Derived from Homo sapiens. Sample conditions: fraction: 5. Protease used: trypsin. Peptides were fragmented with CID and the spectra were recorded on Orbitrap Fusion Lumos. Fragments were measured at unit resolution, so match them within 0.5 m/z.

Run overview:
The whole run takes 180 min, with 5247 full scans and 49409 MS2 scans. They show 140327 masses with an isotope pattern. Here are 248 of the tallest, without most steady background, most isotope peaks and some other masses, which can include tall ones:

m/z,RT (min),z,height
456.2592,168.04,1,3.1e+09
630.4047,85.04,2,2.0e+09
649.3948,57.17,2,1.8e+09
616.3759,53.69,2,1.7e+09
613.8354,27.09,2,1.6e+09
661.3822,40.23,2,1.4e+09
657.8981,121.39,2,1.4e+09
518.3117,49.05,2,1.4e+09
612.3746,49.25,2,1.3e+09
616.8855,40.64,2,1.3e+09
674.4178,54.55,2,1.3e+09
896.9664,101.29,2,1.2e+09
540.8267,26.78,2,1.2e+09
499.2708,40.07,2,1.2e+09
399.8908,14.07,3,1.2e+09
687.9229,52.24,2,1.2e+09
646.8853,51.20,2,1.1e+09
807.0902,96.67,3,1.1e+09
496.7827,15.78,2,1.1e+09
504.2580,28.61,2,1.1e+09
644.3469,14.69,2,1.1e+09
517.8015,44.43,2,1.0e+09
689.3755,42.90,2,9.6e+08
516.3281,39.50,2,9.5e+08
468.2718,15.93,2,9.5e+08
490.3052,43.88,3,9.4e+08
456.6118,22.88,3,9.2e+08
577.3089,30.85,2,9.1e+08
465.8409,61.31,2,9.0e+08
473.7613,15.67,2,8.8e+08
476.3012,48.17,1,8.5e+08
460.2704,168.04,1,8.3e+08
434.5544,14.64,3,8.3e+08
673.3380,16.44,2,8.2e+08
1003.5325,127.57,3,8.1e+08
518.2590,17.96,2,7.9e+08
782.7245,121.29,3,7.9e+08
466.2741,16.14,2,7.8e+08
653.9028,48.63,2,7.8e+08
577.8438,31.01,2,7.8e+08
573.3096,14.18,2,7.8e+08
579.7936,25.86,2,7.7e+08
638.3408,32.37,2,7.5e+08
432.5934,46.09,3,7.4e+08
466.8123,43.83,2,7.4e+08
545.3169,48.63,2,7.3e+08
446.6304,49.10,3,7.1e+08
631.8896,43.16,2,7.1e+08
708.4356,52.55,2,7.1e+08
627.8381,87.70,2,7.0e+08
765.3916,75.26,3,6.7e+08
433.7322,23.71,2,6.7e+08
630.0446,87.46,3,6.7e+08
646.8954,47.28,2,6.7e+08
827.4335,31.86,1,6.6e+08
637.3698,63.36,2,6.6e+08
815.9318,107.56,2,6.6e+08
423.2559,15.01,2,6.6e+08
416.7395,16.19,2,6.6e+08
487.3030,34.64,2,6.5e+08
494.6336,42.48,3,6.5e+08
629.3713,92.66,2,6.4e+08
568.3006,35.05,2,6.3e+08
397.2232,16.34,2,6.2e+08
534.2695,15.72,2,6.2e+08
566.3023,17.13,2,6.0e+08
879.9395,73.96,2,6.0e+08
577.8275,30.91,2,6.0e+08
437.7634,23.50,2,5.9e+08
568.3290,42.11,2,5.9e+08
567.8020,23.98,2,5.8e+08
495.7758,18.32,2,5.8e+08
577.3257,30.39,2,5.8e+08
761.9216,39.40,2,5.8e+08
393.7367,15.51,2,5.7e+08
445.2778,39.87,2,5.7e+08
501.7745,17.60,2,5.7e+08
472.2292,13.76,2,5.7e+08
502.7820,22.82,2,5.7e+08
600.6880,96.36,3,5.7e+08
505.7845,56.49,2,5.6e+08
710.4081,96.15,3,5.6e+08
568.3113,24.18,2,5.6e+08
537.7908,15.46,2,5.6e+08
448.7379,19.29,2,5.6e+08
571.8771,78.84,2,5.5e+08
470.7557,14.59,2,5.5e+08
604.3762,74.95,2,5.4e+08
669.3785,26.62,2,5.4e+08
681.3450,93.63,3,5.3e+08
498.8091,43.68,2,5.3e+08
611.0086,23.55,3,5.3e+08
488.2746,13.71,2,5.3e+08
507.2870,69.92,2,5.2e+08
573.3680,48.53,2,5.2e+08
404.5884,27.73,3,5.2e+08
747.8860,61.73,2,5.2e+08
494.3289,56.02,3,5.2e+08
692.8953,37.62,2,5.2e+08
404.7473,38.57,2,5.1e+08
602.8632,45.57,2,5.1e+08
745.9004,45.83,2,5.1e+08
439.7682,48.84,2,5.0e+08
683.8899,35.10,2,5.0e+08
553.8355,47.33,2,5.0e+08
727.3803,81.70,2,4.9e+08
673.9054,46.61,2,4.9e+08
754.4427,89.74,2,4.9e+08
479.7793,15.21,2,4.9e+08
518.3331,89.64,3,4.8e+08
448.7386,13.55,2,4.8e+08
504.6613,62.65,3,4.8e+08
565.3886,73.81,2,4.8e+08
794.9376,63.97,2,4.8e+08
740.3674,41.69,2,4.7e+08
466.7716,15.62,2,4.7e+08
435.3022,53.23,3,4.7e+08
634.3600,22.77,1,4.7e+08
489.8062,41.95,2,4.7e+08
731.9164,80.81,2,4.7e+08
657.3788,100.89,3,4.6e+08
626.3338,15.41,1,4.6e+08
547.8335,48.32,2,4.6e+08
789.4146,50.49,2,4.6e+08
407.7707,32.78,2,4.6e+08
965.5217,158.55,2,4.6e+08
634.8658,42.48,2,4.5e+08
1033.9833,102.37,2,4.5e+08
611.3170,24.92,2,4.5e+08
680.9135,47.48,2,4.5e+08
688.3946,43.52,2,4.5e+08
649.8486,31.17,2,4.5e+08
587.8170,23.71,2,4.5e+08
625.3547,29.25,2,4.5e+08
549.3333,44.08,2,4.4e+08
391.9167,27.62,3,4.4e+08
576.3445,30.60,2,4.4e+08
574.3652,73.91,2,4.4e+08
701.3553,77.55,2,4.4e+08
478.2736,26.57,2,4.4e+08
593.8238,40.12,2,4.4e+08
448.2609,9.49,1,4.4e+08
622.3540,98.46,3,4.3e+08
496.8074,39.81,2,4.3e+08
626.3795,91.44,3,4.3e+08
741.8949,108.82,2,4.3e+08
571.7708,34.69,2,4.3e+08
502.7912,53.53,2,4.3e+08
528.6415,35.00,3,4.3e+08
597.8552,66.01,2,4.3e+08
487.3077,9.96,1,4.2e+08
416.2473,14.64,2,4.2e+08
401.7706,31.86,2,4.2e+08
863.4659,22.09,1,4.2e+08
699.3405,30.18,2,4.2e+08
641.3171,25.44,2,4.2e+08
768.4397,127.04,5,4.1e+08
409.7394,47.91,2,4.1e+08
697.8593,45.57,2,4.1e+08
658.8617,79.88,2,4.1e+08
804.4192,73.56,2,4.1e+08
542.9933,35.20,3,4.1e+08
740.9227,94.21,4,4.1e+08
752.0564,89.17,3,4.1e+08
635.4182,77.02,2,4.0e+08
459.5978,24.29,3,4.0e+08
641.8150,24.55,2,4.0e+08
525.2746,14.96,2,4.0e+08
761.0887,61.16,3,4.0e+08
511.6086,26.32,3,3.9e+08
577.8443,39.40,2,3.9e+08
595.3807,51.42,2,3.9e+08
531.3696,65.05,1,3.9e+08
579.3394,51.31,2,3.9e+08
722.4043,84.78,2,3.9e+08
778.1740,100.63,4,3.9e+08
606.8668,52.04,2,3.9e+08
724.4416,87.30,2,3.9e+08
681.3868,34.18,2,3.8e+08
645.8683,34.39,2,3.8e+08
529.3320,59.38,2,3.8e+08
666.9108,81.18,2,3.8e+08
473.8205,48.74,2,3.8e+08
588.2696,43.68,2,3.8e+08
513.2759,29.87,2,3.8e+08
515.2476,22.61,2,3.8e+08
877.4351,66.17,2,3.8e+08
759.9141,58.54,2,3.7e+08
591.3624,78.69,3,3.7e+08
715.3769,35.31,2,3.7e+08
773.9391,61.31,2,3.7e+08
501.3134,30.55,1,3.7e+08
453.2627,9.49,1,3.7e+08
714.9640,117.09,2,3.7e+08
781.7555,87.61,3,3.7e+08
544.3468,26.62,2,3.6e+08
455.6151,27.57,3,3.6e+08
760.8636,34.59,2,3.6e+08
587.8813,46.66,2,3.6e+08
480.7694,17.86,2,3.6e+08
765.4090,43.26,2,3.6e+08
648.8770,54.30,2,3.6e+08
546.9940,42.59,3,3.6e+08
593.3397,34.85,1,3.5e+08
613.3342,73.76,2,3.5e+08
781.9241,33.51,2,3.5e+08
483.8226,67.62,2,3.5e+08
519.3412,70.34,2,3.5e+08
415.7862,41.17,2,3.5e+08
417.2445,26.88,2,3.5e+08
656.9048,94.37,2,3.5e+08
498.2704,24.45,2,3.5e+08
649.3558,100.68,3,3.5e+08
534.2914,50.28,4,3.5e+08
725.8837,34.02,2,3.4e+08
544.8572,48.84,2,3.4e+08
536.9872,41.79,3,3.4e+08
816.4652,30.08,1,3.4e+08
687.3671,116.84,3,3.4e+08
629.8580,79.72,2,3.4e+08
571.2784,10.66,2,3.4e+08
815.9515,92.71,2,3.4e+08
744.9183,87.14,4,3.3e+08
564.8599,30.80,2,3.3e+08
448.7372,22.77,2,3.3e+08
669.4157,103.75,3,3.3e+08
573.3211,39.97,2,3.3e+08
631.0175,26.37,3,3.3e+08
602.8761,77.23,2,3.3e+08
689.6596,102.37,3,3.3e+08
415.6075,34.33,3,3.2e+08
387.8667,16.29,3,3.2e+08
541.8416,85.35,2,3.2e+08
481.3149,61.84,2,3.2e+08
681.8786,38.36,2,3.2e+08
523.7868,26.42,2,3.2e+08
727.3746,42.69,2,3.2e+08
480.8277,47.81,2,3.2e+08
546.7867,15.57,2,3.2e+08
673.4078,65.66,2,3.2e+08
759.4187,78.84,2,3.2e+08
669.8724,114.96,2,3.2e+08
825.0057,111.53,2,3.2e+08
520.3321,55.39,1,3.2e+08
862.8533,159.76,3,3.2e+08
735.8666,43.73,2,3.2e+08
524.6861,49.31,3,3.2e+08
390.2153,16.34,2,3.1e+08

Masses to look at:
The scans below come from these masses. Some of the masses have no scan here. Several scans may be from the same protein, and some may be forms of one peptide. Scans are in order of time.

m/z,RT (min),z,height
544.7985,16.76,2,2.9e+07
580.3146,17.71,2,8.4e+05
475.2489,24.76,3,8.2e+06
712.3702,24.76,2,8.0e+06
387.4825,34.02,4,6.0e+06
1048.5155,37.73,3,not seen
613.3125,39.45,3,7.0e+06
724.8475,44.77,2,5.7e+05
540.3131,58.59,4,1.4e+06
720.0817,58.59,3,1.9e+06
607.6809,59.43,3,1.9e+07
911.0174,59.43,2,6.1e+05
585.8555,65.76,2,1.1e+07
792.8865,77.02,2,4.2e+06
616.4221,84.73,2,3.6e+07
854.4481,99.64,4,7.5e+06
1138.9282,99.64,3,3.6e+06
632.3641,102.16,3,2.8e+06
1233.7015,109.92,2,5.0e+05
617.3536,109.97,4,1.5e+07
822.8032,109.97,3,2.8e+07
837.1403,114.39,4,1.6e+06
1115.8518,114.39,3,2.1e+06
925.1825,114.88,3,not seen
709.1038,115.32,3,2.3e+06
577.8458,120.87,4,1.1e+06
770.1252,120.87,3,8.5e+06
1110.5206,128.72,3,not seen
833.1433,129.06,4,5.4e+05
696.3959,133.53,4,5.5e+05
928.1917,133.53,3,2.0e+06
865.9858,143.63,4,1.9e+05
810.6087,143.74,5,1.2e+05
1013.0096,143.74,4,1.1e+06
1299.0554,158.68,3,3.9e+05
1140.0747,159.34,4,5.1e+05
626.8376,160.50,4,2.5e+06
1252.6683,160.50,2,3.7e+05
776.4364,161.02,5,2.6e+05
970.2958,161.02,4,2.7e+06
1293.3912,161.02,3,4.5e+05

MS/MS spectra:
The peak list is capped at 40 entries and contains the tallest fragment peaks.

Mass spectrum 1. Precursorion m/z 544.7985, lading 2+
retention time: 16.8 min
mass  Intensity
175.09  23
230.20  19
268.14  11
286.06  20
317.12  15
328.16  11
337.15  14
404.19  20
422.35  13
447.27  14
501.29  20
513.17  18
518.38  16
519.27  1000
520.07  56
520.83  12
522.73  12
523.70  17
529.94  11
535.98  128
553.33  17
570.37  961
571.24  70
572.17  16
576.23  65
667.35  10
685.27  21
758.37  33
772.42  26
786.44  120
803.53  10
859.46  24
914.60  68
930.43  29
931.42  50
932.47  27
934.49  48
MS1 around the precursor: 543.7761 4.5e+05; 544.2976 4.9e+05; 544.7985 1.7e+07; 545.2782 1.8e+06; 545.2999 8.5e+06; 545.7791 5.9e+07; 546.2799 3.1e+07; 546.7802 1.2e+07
ID: (+229.16)-SSDGPIQR
How sure: high, 99%
Peak annotations:
y1: 175.09
y5: 570.37
y6: 685.27
y7: 772.42
b2: 404.19
b3: 519.27
b4: 576.23
b6: 786.44
b7: 914.60
b3-18: 501.29
a6: 758.37
precursor-18^2: 535.98
b3 M+1: 520.07
y5 M+1: 571.24

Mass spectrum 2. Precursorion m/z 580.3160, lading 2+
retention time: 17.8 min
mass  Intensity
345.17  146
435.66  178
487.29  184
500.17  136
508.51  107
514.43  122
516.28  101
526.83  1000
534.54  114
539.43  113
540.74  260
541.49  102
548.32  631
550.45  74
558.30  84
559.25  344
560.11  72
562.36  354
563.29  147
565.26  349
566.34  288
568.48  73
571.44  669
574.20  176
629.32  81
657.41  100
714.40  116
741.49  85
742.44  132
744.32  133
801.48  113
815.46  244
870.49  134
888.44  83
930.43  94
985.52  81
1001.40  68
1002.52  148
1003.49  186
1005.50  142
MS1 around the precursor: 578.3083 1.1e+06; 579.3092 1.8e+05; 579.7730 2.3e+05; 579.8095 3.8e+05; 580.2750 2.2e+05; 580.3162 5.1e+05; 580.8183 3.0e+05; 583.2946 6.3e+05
ID: (+229.16)-DAAVAGSSPR
How sure: high, 99%
Peak annotations:
y6: 574.20
y8: 744.32
y9: 815.46
b1: 345.17
b3: 487.29
b5: 657.41
b6: 714.40
b7: 801.48
b8: 888.44
b9: 985.52
b4-18: 568.48
b8-18: 870.49
a4: 558.30
a5: 629.32
precursor-18^2: 571.44

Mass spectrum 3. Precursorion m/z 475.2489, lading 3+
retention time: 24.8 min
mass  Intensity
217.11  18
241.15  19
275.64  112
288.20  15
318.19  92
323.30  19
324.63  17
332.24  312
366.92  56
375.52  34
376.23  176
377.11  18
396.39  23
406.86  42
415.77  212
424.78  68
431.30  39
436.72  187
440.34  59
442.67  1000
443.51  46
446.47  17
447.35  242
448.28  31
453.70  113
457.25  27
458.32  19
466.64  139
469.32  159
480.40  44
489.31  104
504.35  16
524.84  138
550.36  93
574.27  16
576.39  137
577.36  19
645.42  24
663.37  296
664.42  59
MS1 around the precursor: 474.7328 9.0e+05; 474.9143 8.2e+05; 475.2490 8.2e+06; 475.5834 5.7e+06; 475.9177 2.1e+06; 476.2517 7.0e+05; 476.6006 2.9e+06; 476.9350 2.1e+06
ID: (+229.16)-HNS(+79.97)ISEAK(+229.16)
How sure: high, 98%
Peak annotations:
y1: 376.23
y2: 447.35
y3: 576.39
y4: 663.37
b5^2: 424.78
b6^2: 489.31
b7^2: 524.84
y4-18: 645.42
b3-98: 550.36
b3-98^2: 275.64
b5-18^2: 415.77
b6-98^2: 440.34
y4^2 or b4-98^2: 332.24
precursor-98^3: 442.67
precursor-18^3: 469.32
y1 M+1: 377.11
y2 M+1: 448.28
y3 M+1: 577.36
y4 M+1: 664.42

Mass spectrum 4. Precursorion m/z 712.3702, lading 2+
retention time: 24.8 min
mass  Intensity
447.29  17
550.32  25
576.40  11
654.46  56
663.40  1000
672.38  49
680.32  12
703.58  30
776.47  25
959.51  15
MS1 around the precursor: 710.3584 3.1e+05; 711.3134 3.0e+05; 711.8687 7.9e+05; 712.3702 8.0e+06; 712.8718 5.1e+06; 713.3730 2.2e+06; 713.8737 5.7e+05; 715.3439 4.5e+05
ID: (+229.16)-HNS(+79.97)ISEAK(+229.16)
How sure: fairly high, 95%
Peak annotations:
y2: 447.29
y3: 576.40
y5: 776.47
b3-98: 550.32
precursor-18^2: 703.58

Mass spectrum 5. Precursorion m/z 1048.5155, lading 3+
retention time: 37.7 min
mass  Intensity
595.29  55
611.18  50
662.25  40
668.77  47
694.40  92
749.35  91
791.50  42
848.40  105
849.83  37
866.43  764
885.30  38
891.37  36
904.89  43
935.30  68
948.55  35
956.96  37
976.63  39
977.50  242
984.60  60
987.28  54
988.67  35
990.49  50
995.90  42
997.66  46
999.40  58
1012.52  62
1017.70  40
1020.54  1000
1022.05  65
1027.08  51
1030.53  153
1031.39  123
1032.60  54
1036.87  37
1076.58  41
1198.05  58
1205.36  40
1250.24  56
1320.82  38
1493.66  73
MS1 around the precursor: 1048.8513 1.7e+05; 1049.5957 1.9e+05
ID: (+229.16)-DTTSDK(+229.16)DDSLGSQQTNEQC(+57.02)AQK(+229.16)
How sure: fairly high, 90%
Peak annotations:
y17^2: 1198.05
y19^3: 866.43
b5: 749.35
b16^2: 1076.58
b18^2: 1205.36
b20^2: 1320.82

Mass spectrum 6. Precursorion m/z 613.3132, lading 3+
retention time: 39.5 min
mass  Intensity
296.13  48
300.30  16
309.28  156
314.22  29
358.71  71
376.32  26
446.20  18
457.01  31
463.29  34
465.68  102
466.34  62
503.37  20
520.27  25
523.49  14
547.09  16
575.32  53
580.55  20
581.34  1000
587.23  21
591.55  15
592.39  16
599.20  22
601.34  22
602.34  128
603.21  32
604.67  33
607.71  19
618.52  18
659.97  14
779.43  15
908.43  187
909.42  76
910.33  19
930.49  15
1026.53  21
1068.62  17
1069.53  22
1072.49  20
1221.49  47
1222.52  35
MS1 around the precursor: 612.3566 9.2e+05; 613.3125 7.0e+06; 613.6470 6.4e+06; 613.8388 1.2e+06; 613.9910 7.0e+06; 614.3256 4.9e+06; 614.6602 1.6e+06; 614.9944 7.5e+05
ID: (+229.16)-ETSMTEPSEPGSK(+229.16)
How sure: high, 99%
Peak annotations:
y1: 376.32
y2: 463.29
y3: 520.27
y4^2: 309.28
y7: 930.49
y7^2: 465.68
b6: 908.43
b9: 1221.49
b9-18^2: 602.34
b6 M+1: 909.42
b9 M+1: 1222.52

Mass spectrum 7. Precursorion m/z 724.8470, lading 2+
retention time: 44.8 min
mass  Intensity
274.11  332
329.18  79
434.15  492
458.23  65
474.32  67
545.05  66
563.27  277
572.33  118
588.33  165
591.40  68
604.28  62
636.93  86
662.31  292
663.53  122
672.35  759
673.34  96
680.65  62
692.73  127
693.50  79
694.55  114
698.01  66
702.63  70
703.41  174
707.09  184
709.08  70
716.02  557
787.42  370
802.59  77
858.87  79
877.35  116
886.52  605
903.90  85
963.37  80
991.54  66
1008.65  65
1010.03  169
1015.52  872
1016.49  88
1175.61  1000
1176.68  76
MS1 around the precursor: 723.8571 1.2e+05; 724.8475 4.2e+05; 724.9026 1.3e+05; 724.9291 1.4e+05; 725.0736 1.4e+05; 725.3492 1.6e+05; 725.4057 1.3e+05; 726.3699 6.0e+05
ID: (+229.16)-DINSGAVEC(+57.02)PAS
How sure: high, 99%
Peak annotations:
y3: 274.11
y4: 434.15
y5: 563.27
y6: 662.31
y9: 877.35
y10: 991.54
b2: 458.23
b3: 572.33
b6: 787.42
b7: 886.52
b8: 1015.52
b9: 1175.61
precursor-18^2: 716.02
b8 M+1: 1016.49
b9 M+1: 1176.68

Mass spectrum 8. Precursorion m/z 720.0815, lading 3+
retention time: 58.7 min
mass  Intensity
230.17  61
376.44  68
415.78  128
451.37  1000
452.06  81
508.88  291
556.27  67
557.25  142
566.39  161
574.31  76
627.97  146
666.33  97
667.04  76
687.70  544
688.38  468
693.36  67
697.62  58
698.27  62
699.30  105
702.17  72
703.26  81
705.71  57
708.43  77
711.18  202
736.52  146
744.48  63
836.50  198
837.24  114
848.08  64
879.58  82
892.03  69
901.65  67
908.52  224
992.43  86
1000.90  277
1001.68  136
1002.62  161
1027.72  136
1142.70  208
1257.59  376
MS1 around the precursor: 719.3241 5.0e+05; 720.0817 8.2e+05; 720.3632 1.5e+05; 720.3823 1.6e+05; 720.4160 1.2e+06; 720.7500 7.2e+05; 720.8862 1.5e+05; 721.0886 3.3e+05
ID: (+229.16)-IGSSLPQDDDAPK(+229.16)K(+229.16)
How sure: high, 99%
Peak annotations:
y1: 376.44
y3^2: 415.78
y4: 901.65
y4^2: 451.37
y5^2: 508.88
y6^2: 566.39
y8^2: 688.38
y9^2: 736.52
y11^2: 836.50
y13^2: 908.52
b4: 574.31
b8: 1027.72
b9: 1142.70
b10: 1257.59
b13^2: 892.03

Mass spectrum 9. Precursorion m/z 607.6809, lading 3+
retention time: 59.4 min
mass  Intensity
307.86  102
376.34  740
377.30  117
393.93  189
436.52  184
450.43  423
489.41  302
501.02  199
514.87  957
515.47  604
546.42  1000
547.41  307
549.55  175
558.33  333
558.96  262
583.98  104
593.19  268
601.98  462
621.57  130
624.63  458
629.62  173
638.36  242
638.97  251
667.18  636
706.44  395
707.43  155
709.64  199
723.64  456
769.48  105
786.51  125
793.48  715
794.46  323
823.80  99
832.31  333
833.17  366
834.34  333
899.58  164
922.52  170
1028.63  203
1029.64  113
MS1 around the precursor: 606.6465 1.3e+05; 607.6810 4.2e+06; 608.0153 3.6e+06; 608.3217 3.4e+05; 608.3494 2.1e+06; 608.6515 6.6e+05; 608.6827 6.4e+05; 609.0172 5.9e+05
ID: (+229.16)-RVETALESC(+57.02)GLK(+229.16)
How sure: high, 99%
Peak annotations:
y1: 376.34
y2: 489.41
y3: 546.42
y4: 706.44
y5: 793.48
y6: 922.52
b3^2: 307.86
b5: 786.51
b5^2: 393.93
b6: 899.58
b6^2: 450.43
b7: 1028.63
b7^2: 514.87
b8^2: 558.33
b9^2: 638.36
b10^2: 667.18
b11^2: 723.64
y11-18^2: 709.64
b5-17: 769.48
b8-18^2: 549.55
precursor-18^3: 601.98
y1 M+1: 377.30
y3 M+1: 547.41
y4 M+1: 707.43
y5 M+1: 794.46
b7 M+1: 1029.64

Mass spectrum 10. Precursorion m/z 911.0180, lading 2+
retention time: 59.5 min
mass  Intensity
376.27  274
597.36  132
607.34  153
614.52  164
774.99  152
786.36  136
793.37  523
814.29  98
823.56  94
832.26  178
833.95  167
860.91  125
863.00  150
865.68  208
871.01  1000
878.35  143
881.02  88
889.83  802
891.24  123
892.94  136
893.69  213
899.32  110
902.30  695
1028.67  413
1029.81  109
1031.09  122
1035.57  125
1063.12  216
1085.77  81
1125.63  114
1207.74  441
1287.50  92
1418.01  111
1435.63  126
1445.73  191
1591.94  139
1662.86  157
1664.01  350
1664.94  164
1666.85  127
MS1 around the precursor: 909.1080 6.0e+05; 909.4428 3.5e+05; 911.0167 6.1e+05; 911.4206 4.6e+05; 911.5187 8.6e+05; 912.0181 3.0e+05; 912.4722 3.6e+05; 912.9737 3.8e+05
The same neutral mass as scan 9, at another charge and at about the same time. Shared peaks include that scan's b5, b6, b7, y1 and y5.
ID: (+229.16)-RVETALESC(+57.02)GLK(+229.16)
How sure: high, 99%
Peak annotations:
y1: 376.27
y5: 793.37
y7: 1035.57
y9: 1207.74
y11: 1435.63
b3: 614.52
b5: 786.36
b6: 899.32
b7: 1028.67
b11: 1445.73
b3-17: 597.36
precursor-18^2: 902.30
b7 M+1: 1029.81

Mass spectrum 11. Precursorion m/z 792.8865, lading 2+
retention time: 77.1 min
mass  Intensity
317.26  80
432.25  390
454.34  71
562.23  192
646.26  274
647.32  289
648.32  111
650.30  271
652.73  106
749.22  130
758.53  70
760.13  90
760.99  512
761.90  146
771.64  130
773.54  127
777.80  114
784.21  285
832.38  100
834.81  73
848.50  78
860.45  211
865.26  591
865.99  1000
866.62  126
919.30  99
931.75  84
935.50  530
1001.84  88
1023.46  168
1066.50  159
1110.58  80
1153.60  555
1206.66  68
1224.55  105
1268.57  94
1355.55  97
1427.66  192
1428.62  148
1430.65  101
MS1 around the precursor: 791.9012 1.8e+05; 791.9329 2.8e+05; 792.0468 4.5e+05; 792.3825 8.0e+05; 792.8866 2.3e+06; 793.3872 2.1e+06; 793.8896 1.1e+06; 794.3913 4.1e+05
ID: (+229.16)-SDSMPLYSNWR
How sure: high, 99%
Peak annotations:
y4: 562.23
y7: 935.50
y8: 1066.50
y9: 1153.60
y10: 1268.57
b1: 317.26
b2: 432.25
b4: 650.30
b6: 860.45
b7: 1023.46
b8: 1110.58
b9: 1224.55
b9-18: 1206.66
precursor-18^2: 784.21

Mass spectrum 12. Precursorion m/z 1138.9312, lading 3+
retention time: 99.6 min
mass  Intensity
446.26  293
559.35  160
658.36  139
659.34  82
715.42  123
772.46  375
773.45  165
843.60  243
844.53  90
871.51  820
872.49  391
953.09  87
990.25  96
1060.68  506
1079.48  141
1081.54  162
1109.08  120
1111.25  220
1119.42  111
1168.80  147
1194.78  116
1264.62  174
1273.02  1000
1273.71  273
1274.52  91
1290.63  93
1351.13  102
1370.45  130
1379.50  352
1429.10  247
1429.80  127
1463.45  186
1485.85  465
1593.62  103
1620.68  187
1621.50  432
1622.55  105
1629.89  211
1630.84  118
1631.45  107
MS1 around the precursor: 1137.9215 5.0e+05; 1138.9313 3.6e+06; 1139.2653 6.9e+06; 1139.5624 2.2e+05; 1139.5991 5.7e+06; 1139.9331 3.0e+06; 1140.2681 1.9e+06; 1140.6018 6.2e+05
ID: (+229.16)-TDIVGGVPIITPTQK(+229.16)EEVNEC(+57.02)GESIDR
How sure: high, 99%
Peak annotations:
y9: 1079.48
y16^2: 1060.68
y17^2: 1111.25
y20^2: 1273.02
y22^2: 1351.13
y23^2: 1379.50
y24^2: 1429.10
b2: 446.26
b3: 559.35
b4: 658.36
b5: 715.42
b6: 772.46
b7: 871.51
b9: 1081.54
b10: 1194.78
b15^2: 990.25
b17^2: 1119.42
b18^2: 1168.80
b23^2: 1463.45
b26^2: 1620.68
b20^2 or y11-17: 1290.63
b21^2 or y23-18^2: 1370.45
b6 M+1: 773.45
b7 M+1: 872.49

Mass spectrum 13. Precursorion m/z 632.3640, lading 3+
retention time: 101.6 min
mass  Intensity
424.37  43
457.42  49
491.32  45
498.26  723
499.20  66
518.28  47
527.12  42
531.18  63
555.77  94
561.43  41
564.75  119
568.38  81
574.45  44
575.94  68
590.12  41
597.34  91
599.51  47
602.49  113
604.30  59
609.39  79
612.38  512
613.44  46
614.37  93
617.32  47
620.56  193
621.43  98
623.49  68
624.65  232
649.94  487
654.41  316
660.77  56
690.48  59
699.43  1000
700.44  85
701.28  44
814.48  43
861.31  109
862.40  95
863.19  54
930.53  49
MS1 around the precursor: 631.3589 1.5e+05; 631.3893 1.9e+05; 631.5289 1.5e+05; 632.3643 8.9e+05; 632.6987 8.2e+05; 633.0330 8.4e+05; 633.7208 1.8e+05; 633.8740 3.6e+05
ID: (+229.16)-TEIQLVQSLGVPPER
How sure: fairly high, 90%
Peak annotations:
y4: 498.26
y5: 597.34
y6: 654.41
b5: 814.48
b8^2: 564.75
b10^2: 649.94
b11^2: 699.43
b14^2: 861.31
b8-18^2: 555.77
b9-18^2: 612.38
y4 M+1: 499.20

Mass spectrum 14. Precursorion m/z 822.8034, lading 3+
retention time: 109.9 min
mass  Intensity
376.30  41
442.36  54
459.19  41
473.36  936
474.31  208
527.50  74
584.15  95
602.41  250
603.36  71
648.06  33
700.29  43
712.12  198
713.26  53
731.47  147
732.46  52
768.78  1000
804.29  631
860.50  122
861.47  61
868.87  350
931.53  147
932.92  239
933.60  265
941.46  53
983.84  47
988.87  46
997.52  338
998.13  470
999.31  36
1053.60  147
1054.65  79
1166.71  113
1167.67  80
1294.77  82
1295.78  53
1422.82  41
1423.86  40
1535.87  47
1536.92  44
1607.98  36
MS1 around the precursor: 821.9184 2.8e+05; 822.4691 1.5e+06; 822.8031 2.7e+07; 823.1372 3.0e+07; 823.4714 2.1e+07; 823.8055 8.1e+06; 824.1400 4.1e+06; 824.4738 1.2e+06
ID: (+229.16)-LVAGQQQVLQQLAEEEPK(+229.16)
How sure: high, 99%
Peak annotations:
y1: 376.30
y2: 473.36
y3: 602.41
y4: 731.47
y5: 860.50
y6: 931.53
b2: 442.36
b8^2: 527.50
b9: 1166.71
b9^2: 584.15
b10: 1294.77
b10^2: 648.06
b11: 1422.82
b11^2: 712.12
b12: 1535.87
b12^2: 768.78
b13^2: 804.29
b14^2: 868.87
b15^2: 932.92
b16^2: 997.52
b8 or y17-18^2: 1053.60
y2 M+1: 474.31
y3 M+1: 603.36
y4 M+1: 732.46
y5 M+1: 861.47
b9 M+1: 1167.67
b10 M+1: 1295.78
b11 M+1: 1423.86
b12 M+1: 1536.92

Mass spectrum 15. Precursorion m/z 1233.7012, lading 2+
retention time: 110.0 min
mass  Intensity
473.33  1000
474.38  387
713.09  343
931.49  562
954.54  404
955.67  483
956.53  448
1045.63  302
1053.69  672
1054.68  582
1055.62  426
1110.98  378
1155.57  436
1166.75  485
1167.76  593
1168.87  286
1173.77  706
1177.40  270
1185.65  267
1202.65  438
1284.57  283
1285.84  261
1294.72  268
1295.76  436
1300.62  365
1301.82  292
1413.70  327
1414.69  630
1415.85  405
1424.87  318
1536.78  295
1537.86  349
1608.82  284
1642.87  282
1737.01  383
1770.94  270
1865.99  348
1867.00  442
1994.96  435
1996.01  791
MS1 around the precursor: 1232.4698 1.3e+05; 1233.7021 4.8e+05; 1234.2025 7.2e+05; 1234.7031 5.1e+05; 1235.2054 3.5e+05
The same neutral mass as scan 14, at another charge and at about the same time. The peaks in common include that scan's b9, b10, y2 and y6.
ID: (+229.16)-LVAGQQQVLQQLAEEEPK(+229.16)
How sure: fairly high, 90%
Peak annotations:
y2: 473.33
y6: 931.49
y9: 1300.62
y10: 1413.70
b7: 954.54
b8: 1053.69
b9: 1166.75
b10: 1294.72
y8-17: 1155.57
y2 M+1: 474.38

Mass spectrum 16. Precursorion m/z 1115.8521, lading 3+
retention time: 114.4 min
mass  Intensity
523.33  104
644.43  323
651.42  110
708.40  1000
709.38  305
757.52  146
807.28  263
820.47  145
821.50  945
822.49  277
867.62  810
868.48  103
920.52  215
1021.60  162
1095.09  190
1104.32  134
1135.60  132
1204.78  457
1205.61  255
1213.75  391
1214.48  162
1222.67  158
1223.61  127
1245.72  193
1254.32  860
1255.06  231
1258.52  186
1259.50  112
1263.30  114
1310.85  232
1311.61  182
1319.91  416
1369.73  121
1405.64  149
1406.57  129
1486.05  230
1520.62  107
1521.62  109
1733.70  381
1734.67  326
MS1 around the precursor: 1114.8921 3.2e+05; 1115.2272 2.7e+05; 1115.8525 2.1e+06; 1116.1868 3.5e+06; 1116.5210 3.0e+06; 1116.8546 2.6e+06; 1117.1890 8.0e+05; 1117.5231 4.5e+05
ID: (+229.16)-ASPDGYDC(+57.02)YFDNVGGEFSNTVIGQM(+15.99)K(+229.16)
How sure: high, 99%
Peak annotations:
y2: 523.33
y3: 651.42
y4: 708.40
y5: 821.50
y6: 920.52
y7: 1021.60
y8: 1135.60
y9: 1222.67
y10: 1369.73
y13^2: 807.28
b6: 820.47
b9: 1258.52
b10: 1405.64
b11: 1520.62
b13: 1733.70
b13^2: 867.62
b20^2: 1213.75
b21^2: 1263.30
b22^2: 1319.91
b25^2: 1486.05
b20-18^2: 1204.78
b21-18^2: 1254.32
b22-18^2: 1310.85
y4 M+1: 709.38
y5 M+1: 822.49
y9 M+1: 1223.61
b9 M+1: 1259.50
b10 M+1: 1406.57
b11 M+1: 1521.62
b13 M+1: 1734.67

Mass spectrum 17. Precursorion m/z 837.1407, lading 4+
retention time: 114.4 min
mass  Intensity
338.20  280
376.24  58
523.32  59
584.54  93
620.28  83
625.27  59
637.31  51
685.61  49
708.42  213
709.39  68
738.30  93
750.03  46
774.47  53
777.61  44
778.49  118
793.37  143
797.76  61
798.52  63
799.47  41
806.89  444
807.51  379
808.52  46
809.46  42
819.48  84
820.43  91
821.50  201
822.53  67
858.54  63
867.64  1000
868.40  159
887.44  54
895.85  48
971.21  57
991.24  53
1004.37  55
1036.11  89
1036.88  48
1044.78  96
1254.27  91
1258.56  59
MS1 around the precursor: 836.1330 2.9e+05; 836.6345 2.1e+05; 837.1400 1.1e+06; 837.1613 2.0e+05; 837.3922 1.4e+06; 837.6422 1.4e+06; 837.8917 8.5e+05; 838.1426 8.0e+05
The same neutral mass as scan 16, at another charge and at about the same time. The peaks in common include that scan's b6, b9, b13^2, y2, y4, y5 and y13^2.
ID: (+229.16)-ASPDGYDC(+57.02)YFDNVGGEFSNTVIGQM(+15.99)K(+229.16)
How sure: fairly high, 90%
Peak annotations:
y1: 376.24
y2: 523.32
y4: 708.42
y5: 821.50
y10^2: 685.61
y11^2: 750.03
y12^2: 778.49
y13^2: 806.89
y16^2: 971.21
y17^2: 1044.78
b6: 820.43
b9: 1258.56
b13^2: 867.64
b14^2: 895.85
b13-18^2: 858.54
b21-18^2: 1254.27
y4 M+1: 709.39
y5 M+1: 822.53

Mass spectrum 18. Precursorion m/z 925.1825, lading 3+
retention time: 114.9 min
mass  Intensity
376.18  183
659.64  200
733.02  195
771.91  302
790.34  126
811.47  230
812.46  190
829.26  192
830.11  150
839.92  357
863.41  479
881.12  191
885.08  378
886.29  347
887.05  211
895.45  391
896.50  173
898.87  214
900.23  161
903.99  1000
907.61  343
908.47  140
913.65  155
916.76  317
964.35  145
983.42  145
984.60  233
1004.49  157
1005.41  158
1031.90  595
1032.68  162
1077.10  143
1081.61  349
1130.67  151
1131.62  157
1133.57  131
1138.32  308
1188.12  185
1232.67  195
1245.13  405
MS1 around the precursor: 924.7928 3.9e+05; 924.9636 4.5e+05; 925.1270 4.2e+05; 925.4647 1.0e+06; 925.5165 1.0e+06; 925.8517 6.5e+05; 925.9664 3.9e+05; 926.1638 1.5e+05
ID: no reliable match

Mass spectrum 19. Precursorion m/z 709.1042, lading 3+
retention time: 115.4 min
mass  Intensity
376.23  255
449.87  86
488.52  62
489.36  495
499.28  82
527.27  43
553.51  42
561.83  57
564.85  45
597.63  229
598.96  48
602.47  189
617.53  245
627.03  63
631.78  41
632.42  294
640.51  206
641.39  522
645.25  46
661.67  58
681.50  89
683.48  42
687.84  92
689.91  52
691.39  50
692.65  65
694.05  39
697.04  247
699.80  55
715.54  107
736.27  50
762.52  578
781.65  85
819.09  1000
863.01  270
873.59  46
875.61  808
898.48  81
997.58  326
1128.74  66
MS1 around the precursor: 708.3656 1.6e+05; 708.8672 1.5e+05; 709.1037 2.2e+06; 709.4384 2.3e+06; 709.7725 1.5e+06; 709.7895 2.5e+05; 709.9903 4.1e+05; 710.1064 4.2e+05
ID: (+229.16)-QAQIEVVPSASALIIK(+229.16)
How sure: fairly high, 90%
Peak annotations:
y1: 376.23
y2: 489.36
y3: 602.47
y4: 715.54
y6: 873.59
y9: 1128.74
y9^2: 564.85
b6: 898.48
b6^2: 449.87
b7: 997.58
b7^2: 499.28
b10^2: 627.03
b13^2: 762.52
b14^2: 819.09
b15^2: 875.61
b12-18^2: 697.04

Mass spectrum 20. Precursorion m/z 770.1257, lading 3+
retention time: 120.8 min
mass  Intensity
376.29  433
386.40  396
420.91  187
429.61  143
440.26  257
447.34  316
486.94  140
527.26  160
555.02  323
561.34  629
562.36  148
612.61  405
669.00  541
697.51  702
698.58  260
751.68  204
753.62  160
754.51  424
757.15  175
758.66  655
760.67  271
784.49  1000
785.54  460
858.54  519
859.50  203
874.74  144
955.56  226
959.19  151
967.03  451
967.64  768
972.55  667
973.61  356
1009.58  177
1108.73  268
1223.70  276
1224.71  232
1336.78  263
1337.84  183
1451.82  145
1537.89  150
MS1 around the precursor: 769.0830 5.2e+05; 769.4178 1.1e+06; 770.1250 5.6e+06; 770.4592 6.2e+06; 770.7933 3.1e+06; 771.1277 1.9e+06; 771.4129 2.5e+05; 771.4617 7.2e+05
ID: (+229.16)-LQLLSPQVDINSPINAK(+229.16)
How sure: high, 99%
Peak annotations:
y1: 376.29
y2: 447.34
y3: 561.34
y5^2: 386.40
y6: 858.54
y7: 972.55
y7^2: 486.94
b4: 697.51
b5: 784.49
b7: 1009.58
b8: 1108.73
b8^2: 555.02
b9: 1223.70
b9^2: 612.61
b10: 1336.78
b10^2: 669.00
b12: 1537.89
b14^2: 874.74
b16^2: 967.03
y7-17: 955.56
b12-18^2: 760.67
y3 M+1: 562.36
b4 M+1: 698.58
b5 M+1: 785.54
y6 M+1: 859.50
y7 M+1: 973.61
b9 M+1: 1224.71
b10 M+1: 1337.84

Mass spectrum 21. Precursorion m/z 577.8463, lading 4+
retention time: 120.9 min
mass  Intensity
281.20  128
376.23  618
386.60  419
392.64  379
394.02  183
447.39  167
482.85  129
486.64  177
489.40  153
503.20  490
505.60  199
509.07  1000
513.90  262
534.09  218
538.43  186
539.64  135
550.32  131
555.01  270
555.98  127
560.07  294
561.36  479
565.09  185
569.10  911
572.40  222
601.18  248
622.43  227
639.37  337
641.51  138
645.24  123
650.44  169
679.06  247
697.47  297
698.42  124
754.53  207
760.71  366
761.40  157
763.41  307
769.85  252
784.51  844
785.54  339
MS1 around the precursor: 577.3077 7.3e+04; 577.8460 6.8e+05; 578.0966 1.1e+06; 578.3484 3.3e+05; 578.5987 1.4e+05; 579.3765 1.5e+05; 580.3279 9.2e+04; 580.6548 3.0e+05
The same neutral mass as scan 20, in a different charge state and at about the same time. Recurring here: that scan's b4, b5, b8^2, y1, y2 and y3.
ID: (+229.16)-LQLLSPQVDINSPINAK(+229.16)
How sure: high, 99%
Peak annotations:
y1: 376.23
y2: 447.39
y3: 561.36
y9^2: 601.18
y10^2: 650.44
y12^2: 763.41
b4: 697.47
b5: 784.51
b8^2: 555.01
b12-18^2: 760.71
b4 M+1: 698.42
b5 M+1: 785.54

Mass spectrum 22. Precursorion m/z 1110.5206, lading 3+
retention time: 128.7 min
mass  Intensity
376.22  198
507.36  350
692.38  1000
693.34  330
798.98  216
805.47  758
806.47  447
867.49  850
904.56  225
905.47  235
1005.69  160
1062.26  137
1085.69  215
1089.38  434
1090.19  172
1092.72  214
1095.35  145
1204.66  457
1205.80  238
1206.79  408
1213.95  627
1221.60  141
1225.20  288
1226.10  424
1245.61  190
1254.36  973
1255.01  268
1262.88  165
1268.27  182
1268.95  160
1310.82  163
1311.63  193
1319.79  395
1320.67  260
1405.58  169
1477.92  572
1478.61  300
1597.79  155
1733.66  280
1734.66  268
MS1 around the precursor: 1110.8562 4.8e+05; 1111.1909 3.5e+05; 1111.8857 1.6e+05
Compared with scan 17, this peptide measures about 15.99 Da lighter. Recurring here: scan 17's b13^2 and y1. Shifted by that mass, divided by the ion's charge: scan 17's y2 to 507.36, y4 to 692.38, y5 to 805.47, y13^2 to 798.98.
ID: (+229.16)-ASPDGYDC(+57.02)YFDNVGGEFSNTVIGQMK(+229.16)
How sure: fairly high, 90%
Peak annotations:
y1: 376.22
y2: 507.36
y4: 692.38
y5: 805.47
y6: 904.56
y7: 1005.69
y9: 1206.79
y13^2: 798.98
y15^2: 905.47
b8: 1095.35
b10: 1405.58
b13: 1733.66
b13^2: 867.49
b17^2: 1062.26
b20^2: 1213.95
b21^2: 1262.88
b22^2: 1319.79
b25^2: 1477.92
b20-18^2: 1204.66
b21-18^2: 1254.36
b22-18^2: 1310.82
y4 M+1: 693.34
y5 M+1: 806.47
b13 M+1: 1734.66

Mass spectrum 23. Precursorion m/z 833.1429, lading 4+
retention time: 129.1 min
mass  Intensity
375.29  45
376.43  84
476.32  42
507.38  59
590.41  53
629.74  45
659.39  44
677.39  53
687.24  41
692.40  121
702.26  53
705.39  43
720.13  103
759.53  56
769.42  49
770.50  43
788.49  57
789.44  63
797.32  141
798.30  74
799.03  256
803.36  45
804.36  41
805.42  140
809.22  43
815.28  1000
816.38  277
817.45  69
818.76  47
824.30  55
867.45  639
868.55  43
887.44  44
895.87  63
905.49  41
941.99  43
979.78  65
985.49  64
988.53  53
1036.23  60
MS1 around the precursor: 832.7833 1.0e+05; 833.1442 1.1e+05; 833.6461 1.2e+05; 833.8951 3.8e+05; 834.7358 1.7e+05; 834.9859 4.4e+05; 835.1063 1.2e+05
Same neutral mass as scan 22, at another charge and at about the same time. Recurring here: scan 22's b13^2, y1, y2, y4, y5, y13^2 and y15^2.
ID: (+229.16)-ASPDGYDC(+57.02)YFDNVGGEFSNTVIGQMK(+229.16)
How sure: fairly high, 90%
Peak annotations:
y1: 376.43
y2: 507.38
y4: 692.40
y5: 805.42
y13^2: 799.03
y15^2: 905.49
b13^2: 867.45
b14^2: 895.87
y5-17: 788.49

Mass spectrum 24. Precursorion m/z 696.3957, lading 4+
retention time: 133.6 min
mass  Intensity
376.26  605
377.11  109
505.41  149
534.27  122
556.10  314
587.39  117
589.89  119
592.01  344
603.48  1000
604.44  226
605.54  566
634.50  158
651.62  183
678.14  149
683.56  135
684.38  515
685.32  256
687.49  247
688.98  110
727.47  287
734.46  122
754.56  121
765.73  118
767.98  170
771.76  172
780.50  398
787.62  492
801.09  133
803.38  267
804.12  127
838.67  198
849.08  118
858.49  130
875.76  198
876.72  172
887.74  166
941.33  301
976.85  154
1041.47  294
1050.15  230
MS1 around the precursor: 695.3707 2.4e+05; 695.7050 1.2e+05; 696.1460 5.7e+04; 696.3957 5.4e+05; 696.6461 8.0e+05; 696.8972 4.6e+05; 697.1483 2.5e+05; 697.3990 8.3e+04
ID: (+229.16)-NVQLPEVTINEETALAEVNLK(+229.16)
How sure: fairly high, 90%
Peak annotations:
y1: 376.26
y3: 603.48
y12^2: 780.50
y14^2: 887.74
y17^2: 1050.15
b4: 684.38
b8^2: 556.10
b13^2: 849.08
b15^2: 941.33
b16^2: 976.85
y1 M+1: 377.11
y3 M+1: 604.44
b4 M+1: 685.32

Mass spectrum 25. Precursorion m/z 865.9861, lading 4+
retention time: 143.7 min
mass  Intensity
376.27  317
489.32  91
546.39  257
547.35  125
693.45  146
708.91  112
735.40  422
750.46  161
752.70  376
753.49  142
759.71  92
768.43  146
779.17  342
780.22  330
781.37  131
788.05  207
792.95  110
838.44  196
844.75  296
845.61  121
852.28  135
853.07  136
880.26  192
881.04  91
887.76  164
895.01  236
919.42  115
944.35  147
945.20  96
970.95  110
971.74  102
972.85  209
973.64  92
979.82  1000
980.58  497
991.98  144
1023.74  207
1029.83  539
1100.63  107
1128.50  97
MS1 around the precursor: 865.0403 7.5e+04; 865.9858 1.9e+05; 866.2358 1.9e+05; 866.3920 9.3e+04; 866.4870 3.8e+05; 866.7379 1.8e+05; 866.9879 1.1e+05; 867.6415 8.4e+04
ID: (+229.16)-GGPFTAVQITNTTGLAQAPGLASQGISFGIK(+229.16)
How sure: fairly high, 90%
Peak annotations:
y1: 376.27
y2: 489.32
y3: 546.39
y4: 693.45
y13^2: 752.70
y15^2: 852.28
y16^2: 887.76
y18^2: 972.85
b9: 1100.63
b15^2: 844.75
b16^2: 880.26
b18^2: 979.82
y14^2 or b14^2: 788.05
y17^2 or b17^2: 944.35
y3 M+1: 547.35

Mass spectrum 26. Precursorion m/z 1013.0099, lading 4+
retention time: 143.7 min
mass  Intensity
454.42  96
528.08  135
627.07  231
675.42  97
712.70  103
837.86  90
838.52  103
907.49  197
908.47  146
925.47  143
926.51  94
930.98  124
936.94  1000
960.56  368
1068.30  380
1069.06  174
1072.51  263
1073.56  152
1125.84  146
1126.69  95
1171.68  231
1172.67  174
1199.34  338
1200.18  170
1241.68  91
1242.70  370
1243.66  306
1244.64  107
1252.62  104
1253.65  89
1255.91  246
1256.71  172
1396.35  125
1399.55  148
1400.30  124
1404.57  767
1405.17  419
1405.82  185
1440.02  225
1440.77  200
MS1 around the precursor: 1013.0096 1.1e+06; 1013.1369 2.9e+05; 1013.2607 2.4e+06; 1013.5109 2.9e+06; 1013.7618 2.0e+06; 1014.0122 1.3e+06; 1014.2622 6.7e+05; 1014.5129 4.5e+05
ID: (+229.16)-IFQGYSFVAPSILFDHNNAVMTDGLEAPGAGDRPGR
How sure: fairly high, 90%
Peak annotations:
y13: 1252.62
y13^2: 627.07
y21^2: 1068.30
y21^3: 712.70
y23^2: 1199.34
y24^2: 1255.91
y27^2: 1404.57
y27^3: 936.94
y28^2: 1440.02
y28^3: 960.56
b4: 675.42
b5: 838.52
b6: 925.47
b7: 1072.51
b8: 1171.68
b9: 1242.70
b23^2: 1399.55
b6-18: 907.49
y22^2 or y32^3: 1125.84
b6-18 M+1: 908.47
b6 M+1: 926.51
b7 M+1: 1073.56
b8 M+1: 1172.67
b9 M+1: 1243.66
y13 M+1: 1253.65

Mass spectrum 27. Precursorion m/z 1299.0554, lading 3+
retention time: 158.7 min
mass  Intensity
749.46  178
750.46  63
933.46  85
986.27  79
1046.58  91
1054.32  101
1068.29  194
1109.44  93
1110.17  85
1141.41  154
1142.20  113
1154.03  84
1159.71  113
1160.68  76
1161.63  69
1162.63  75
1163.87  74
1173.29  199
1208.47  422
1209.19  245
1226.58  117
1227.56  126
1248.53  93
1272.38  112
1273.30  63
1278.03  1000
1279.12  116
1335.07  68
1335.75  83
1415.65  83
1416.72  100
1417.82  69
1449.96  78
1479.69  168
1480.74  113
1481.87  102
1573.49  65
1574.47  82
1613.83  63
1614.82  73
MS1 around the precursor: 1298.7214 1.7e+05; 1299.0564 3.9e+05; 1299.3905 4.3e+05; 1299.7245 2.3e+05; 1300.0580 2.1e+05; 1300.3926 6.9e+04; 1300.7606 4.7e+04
ID: (+229.16)-SIFGDALLIEPLDK(+229.16)YPLAPGVPLPSPQDLM(+15.99)GR via the M+1 peak
How sure: fairly high, 85%
Peak annotations:
y11: 1226.58
y14: 1479.69
y19^2: 1141.41
y27^2: 1573.49
b5: 749.46
b7: 933.46
b8: 1046.58
b9: 1159.71
b13: 1613.83
b14^2: 986.27
b18^2: 1208.47
b21^2: 1335.07
b5 M+1: 750.46
b9 M+1: 1160.68
y14 M+1: 1480.74
b13 M+1: 1614.82

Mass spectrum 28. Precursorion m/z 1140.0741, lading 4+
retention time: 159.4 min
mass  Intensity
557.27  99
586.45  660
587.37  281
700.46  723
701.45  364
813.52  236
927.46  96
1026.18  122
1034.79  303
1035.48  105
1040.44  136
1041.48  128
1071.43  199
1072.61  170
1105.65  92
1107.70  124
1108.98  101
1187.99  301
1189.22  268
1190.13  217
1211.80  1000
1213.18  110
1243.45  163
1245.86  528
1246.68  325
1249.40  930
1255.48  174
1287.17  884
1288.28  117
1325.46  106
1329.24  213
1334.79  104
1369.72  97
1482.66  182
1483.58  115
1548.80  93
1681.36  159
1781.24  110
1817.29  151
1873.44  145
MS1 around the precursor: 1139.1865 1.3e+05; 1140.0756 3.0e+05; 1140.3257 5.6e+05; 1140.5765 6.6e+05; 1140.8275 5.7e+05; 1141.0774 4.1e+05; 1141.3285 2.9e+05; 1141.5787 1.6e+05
ID: NEANQPLC(+57.02)LPALLIYTEASDYIPDDHQDYAEALINPIK(+229.16)
How sure: low, 60%
Peak annotations:
y3: 586.45
y4: 700.46
y5: 813.52
y16^2: 1034.79
y33^3: 1334.79
b5: 557.27
b8: 927.46
b9: 1040.44
b20^2: 1107.70
b22^2: 1245.86
b31^2: 1781.24
y3 M+1: 587.37
y4 M+1: 701.45

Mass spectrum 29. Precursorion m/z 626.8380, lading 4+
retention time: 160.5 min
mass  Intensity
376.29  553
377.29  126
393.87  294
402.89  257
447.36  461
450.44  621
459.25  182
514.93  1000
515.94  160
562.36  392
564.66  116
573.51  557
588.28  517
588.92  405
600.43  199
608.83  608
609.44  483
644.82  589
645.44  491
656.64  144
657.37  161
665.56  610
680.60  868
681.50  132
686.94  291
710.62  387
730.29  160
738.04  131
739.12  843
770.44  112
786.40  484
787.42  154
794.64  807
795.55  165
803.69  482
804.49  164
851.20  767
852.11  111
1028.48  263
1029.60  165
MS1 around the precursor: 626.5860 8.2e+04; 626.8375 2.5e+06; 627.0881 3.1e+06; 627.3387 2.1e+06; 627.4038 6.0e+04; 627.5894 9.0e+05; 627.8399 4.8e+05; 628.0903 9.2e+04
ID: (+229.16)-DPSQELEFIADILNQDAK(+229.16)
How sure: high, 99%
Peak annotations:
y1: 376.29
y2: 447.36
y3: 562.36
y5: 804.49
y5^2: 402.89
y6^2: 459.25
y8^2: 573.51
y9^2: 608.83
y10^2: 665.56
y11^2: 739.12
y12^2: 803.69
b4: 657.37
b5: 786.40
b7: 1028.48
b9^2: 644.82
b10^2: 680.60
b11^2: 738.04
b12^2: 794.64
b13^2: 851.20
y10-18^2: 656.64
b5^2 or y5-18^2: 393.87
y1 M+1: 377.29

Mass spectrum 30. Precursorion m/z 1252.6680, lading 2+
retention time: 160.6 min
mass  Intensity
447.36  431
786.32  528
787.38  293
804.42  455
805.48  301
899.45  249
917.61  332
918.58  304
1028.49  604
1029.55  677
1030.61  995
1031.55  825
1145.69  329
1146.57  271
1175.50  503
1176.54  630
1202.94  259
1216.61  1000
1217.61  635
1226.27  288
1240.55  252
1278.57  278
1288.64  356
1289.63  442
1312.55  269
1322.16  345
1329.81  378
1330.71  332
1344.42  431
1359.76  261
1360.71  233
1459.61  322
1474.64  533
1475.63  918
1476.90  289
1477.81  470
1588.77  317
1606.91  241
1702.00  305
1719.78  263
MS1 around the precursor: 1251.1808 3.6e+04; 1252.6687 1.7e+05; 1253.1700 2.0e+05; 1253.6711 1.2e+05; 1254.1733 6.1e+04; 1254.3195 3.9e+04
Same neutral mass as scan 29, in a different charge state and at about the same time. Recurring here: that scan's b5, b7, y2 and y5.
ID: (+229.16)-DPSQELEFIADILNQDAK(+229.16)
How sure: high, 99%
Peak annotations:
y2: 447.36
y5: 804.42
y6: 917.61
y7: 1030.61
y8: 1145.69
y9: 1216.61
y10: 1329.81
y11: 1476.90
b5: 786.32
b6: 899.45
b7: 1028.49
b8: 1175.50
b9: 1288.64
b10: 1359.76
b11: 1474.64
y10-17: 1312.55
b5 M+1: 787.38
y5 M+1: 805.48
y7 M+1: 1031.55
y8 M+1: 1146.57
y9 M+1: 1217.61
y10 M+1: 1330.71
b10 M+1: 1360.71

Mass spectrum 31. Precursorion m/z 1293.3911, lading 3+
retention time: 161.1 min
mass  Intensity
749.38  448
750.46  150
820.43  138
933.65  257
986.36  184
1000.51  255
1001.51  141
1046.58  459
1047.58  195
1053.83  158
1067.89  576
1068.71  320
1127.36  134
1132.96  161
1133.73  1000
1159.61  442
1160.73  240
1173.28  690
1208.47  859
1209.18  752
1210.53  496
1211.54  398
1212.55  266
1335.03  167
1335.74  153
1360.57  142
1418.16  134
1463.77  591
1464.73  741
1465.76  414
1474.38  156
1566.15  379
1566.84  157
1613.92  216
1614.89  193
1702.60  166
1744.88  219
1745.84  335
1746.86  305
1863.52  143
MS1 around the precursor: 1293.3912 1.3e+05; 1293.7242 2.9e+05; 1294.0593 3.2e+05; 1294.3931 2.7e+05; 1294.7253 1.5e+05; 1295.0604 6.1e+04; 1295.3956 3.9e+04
ID: (+229.16)-SIFGDALLIEPLDK(+229.16)YPLAPGVPLPSPQDLMGR
How sure: fairly high, 90%
Peak annotations:
y9: 1000.51
y11: 1210.53
y14: 1463.77
y17: 1744.88
y19^2: 1132.96
y23^2: 1360.57
b5: 749.38
b6: 820.43
b7: 933.65
b8: 1046.58
b9: 1159.61
b13: 1613.92
b14^2: 986.36
b15^2: 1067.89
b18^2: 1208.47
b21^2: 1335.03
b5 M+1: 750.46
y9 M+1: 1001.51
b8 M+1: 1047.58
b9 M+1: 1160.73
y11 M+1: 1211.54
b13 M+1: 1614.89

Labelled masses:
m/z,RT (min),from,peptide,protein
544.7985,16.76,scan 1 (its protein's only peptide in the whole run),(+229.16)-SSDGPIQR,MED29 (rests on one peptide)
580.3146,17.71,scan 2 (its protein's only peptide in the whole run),(+229.16)-DAAVAGSSPR,INPP5E (rests on one peptide)
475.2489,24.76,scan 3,(+229.16)-HNS(+79.97)ISEAK(+229.16),PLCB3
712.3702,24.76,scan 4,(+229.16)-HNS(+79.97)ISEAK(+229.16),PLCB3
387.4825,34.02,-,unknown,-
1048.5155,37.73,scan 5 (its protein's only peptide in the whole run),(+229.16)-DTTSDK(+229.16)DDSLGSQQTNEQC(+57.02)AQK(+229.16),SP100 (rests on one peptide)
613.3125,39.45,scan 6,(+229.16)-ETSMTEPSEPGSK(+229.16),GPATCH8
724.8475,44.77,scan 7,(+229.16)-DINSGAVEC(+57.02)PAS,RPL12
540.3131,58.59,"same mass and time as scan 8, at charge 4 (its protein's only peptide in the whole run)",(+229.16)-IGSSLPQDDDAPK(+229.16)K(+229.16),TACC2 (rests on one peptide)
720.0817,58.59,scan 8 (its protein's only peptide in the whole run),(+229.16)-IGSSLPQDDDAPK(+229.16)K(+229.16),TACC2 (rests on one peptide)
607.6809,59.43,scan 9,(+229.16)-RVETALESC(+57.02)GLK(+229.16),PLCB3
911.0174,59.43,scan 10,(+229.16)-RVETALESC(+57.02)GLK(+229.16),PLCB3
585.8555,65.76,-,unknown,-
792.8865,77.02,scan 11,(+229.16)-SDSMPLYSNWR,FRYL
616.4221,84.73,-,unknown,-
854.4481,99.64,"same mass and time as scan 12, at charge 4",(+229.16)-TDIVGGVPIITPTQK(+229.16)EEVNEC(+57.02)GESIDR,PLEKHA1
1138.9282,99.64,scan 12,(+229.16)-TDIVGGVPIITPTQK(+229.16)EEVNEC(+57.02)GESIDR,PLEKHA1
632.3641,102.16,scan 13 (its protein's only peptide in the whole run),(+229.16)-TEIQLVQSLGVPPER,ODC1 (rests on one peptide)
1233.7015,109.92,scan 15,(+229.16)-LVAGQQQVLQQLAEEEPK(+229.16),PLCB3
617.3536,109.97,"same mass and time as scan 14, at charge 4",(+229.16)-LVAGQQQVLQQLAEEEPK(+229.16),PLCB3
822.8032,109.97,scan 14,(+229.16)-LVAGQQQVLQQLAEEEPK(+229.16),PLCB3
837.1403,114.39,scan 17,(+229.16)-ASPDGYDC(+57.02)YFDNVGGEFSNTVIGQM(+15.99)K(+229.16),PTGR1
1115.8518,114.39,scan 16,(+229.16)-ASPDGYDC(+57.02)YFDNVGGEFSNTVIGQM(+15.99)K(+229.16),PTGR1
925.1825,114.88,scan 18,unknown,-
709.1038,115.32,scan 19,(+229.16)-QAQIEVVPSASALIIK(+229.16),RPL12
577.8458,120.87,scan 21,(+229.16)-LQLLSPQVDINSPINAK(+229.16),FRYL
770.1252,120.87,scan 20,(+229.16)-LQLLSPQVDINSPINAK(+229.16),FRYL
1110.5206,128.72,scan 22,(+229.16)-ASPDGYDC(+57.02)YFDNVGGEFSNTVIGQMK(+229.16),PTGR1
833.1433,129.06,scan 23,(+229.16)-ASPDGYDC(+57.02)YFDNVGGEFSNTVIGQMK(+229.16),PTGR1
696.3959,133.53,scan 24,(+229.16)-NVQLPEVTINEETALAEVNLK(+229.16),EXOSC8
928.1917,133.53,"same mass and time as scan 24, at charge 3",(+229.16)-NVQLPEVTINEETALAEVNLK(+229.16),EXOSC8
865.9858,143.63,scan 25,(+229.16)-GGPFTAVQITNTTGLAQAPGLASQGISFGIK(+229.16),GPATCH8
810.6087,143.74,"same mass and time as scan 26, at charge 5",(+229.16)-IFQGYSFVAPSILFDHNNAVMTDGLEAPGAGDRPGR,RPS6KA4
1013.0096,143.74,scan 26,(+229.16)-IFQGYSFVAPSILFDHNNAVMTDGLEAPGAGDRPGR,RPS6KA4
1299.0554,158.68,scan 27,(+229.16)-SIFGDALLIEPLDK(+229.16)YPLAPGVPLPSPQDLM(+15.99)GR via the M+1 peak,PLCB3
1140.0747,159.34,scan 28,NEANQPLC(+57.02)LPALLIYTEASDYIPDDHQDYAEALINPIK(+229.16) (uncertain),"PLCB3, if the peptide is right"
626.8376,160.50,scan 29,(+229.16)-DPSQELEFIADILNQDAK(+229.16),FNTA
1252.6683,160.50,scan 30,(+229.16)-DPSQELEFIADILNQDAK(+229.16),FNTA
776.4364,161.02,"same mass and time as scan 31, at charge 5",(+229.16)-SIFGDALLIEPLDK(+229.16)YPLAPGVPLPSPQDLMGR,PLCB3
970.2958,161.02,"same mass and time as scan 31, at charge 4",(+229.16)-SIFGDALLIEPLDK(+229.16)YPLAPGVPLPSPQDLMGR,PLCB3
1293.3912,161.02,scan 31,(+229.16)-SIFGDALLIEPLDK(+229.16)YPLAPGVPLPSPQDLMGR,PLCB3

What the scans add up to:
- Scans 3, 4, 9, 10, 14, 15, 27 and 31: 4 peptides of 1-phosphatidylinositol 4,5-bisphosphate phosphodiesterase beta-3 (PLCB3, Q01970). These scans cover residues 185-196, 431-462, 1103-1110 and 1150-1167 of its 1234 residues. Scan 28 may belong here too.
- Scans 6 and 25: 2 peptides of G patch domain-containing protein 8 (GPATCH8, Q9UKJ3). These scans cover residues 258-288 and 467-479 of its 1502 residues.
- Scans 7 and 19: 2 peptides of Large ribosomal subunit protein uL11 (RPL12, P30050). These scans cover residues 68-83 and 154-165 of its 165 residues.
- Scans 11, 20 and 21: 2 peptides of Protein furry homolog-like (FRYL, O94915). These scans cover residues 833-849 and 1545-1555 of its 3013 residues.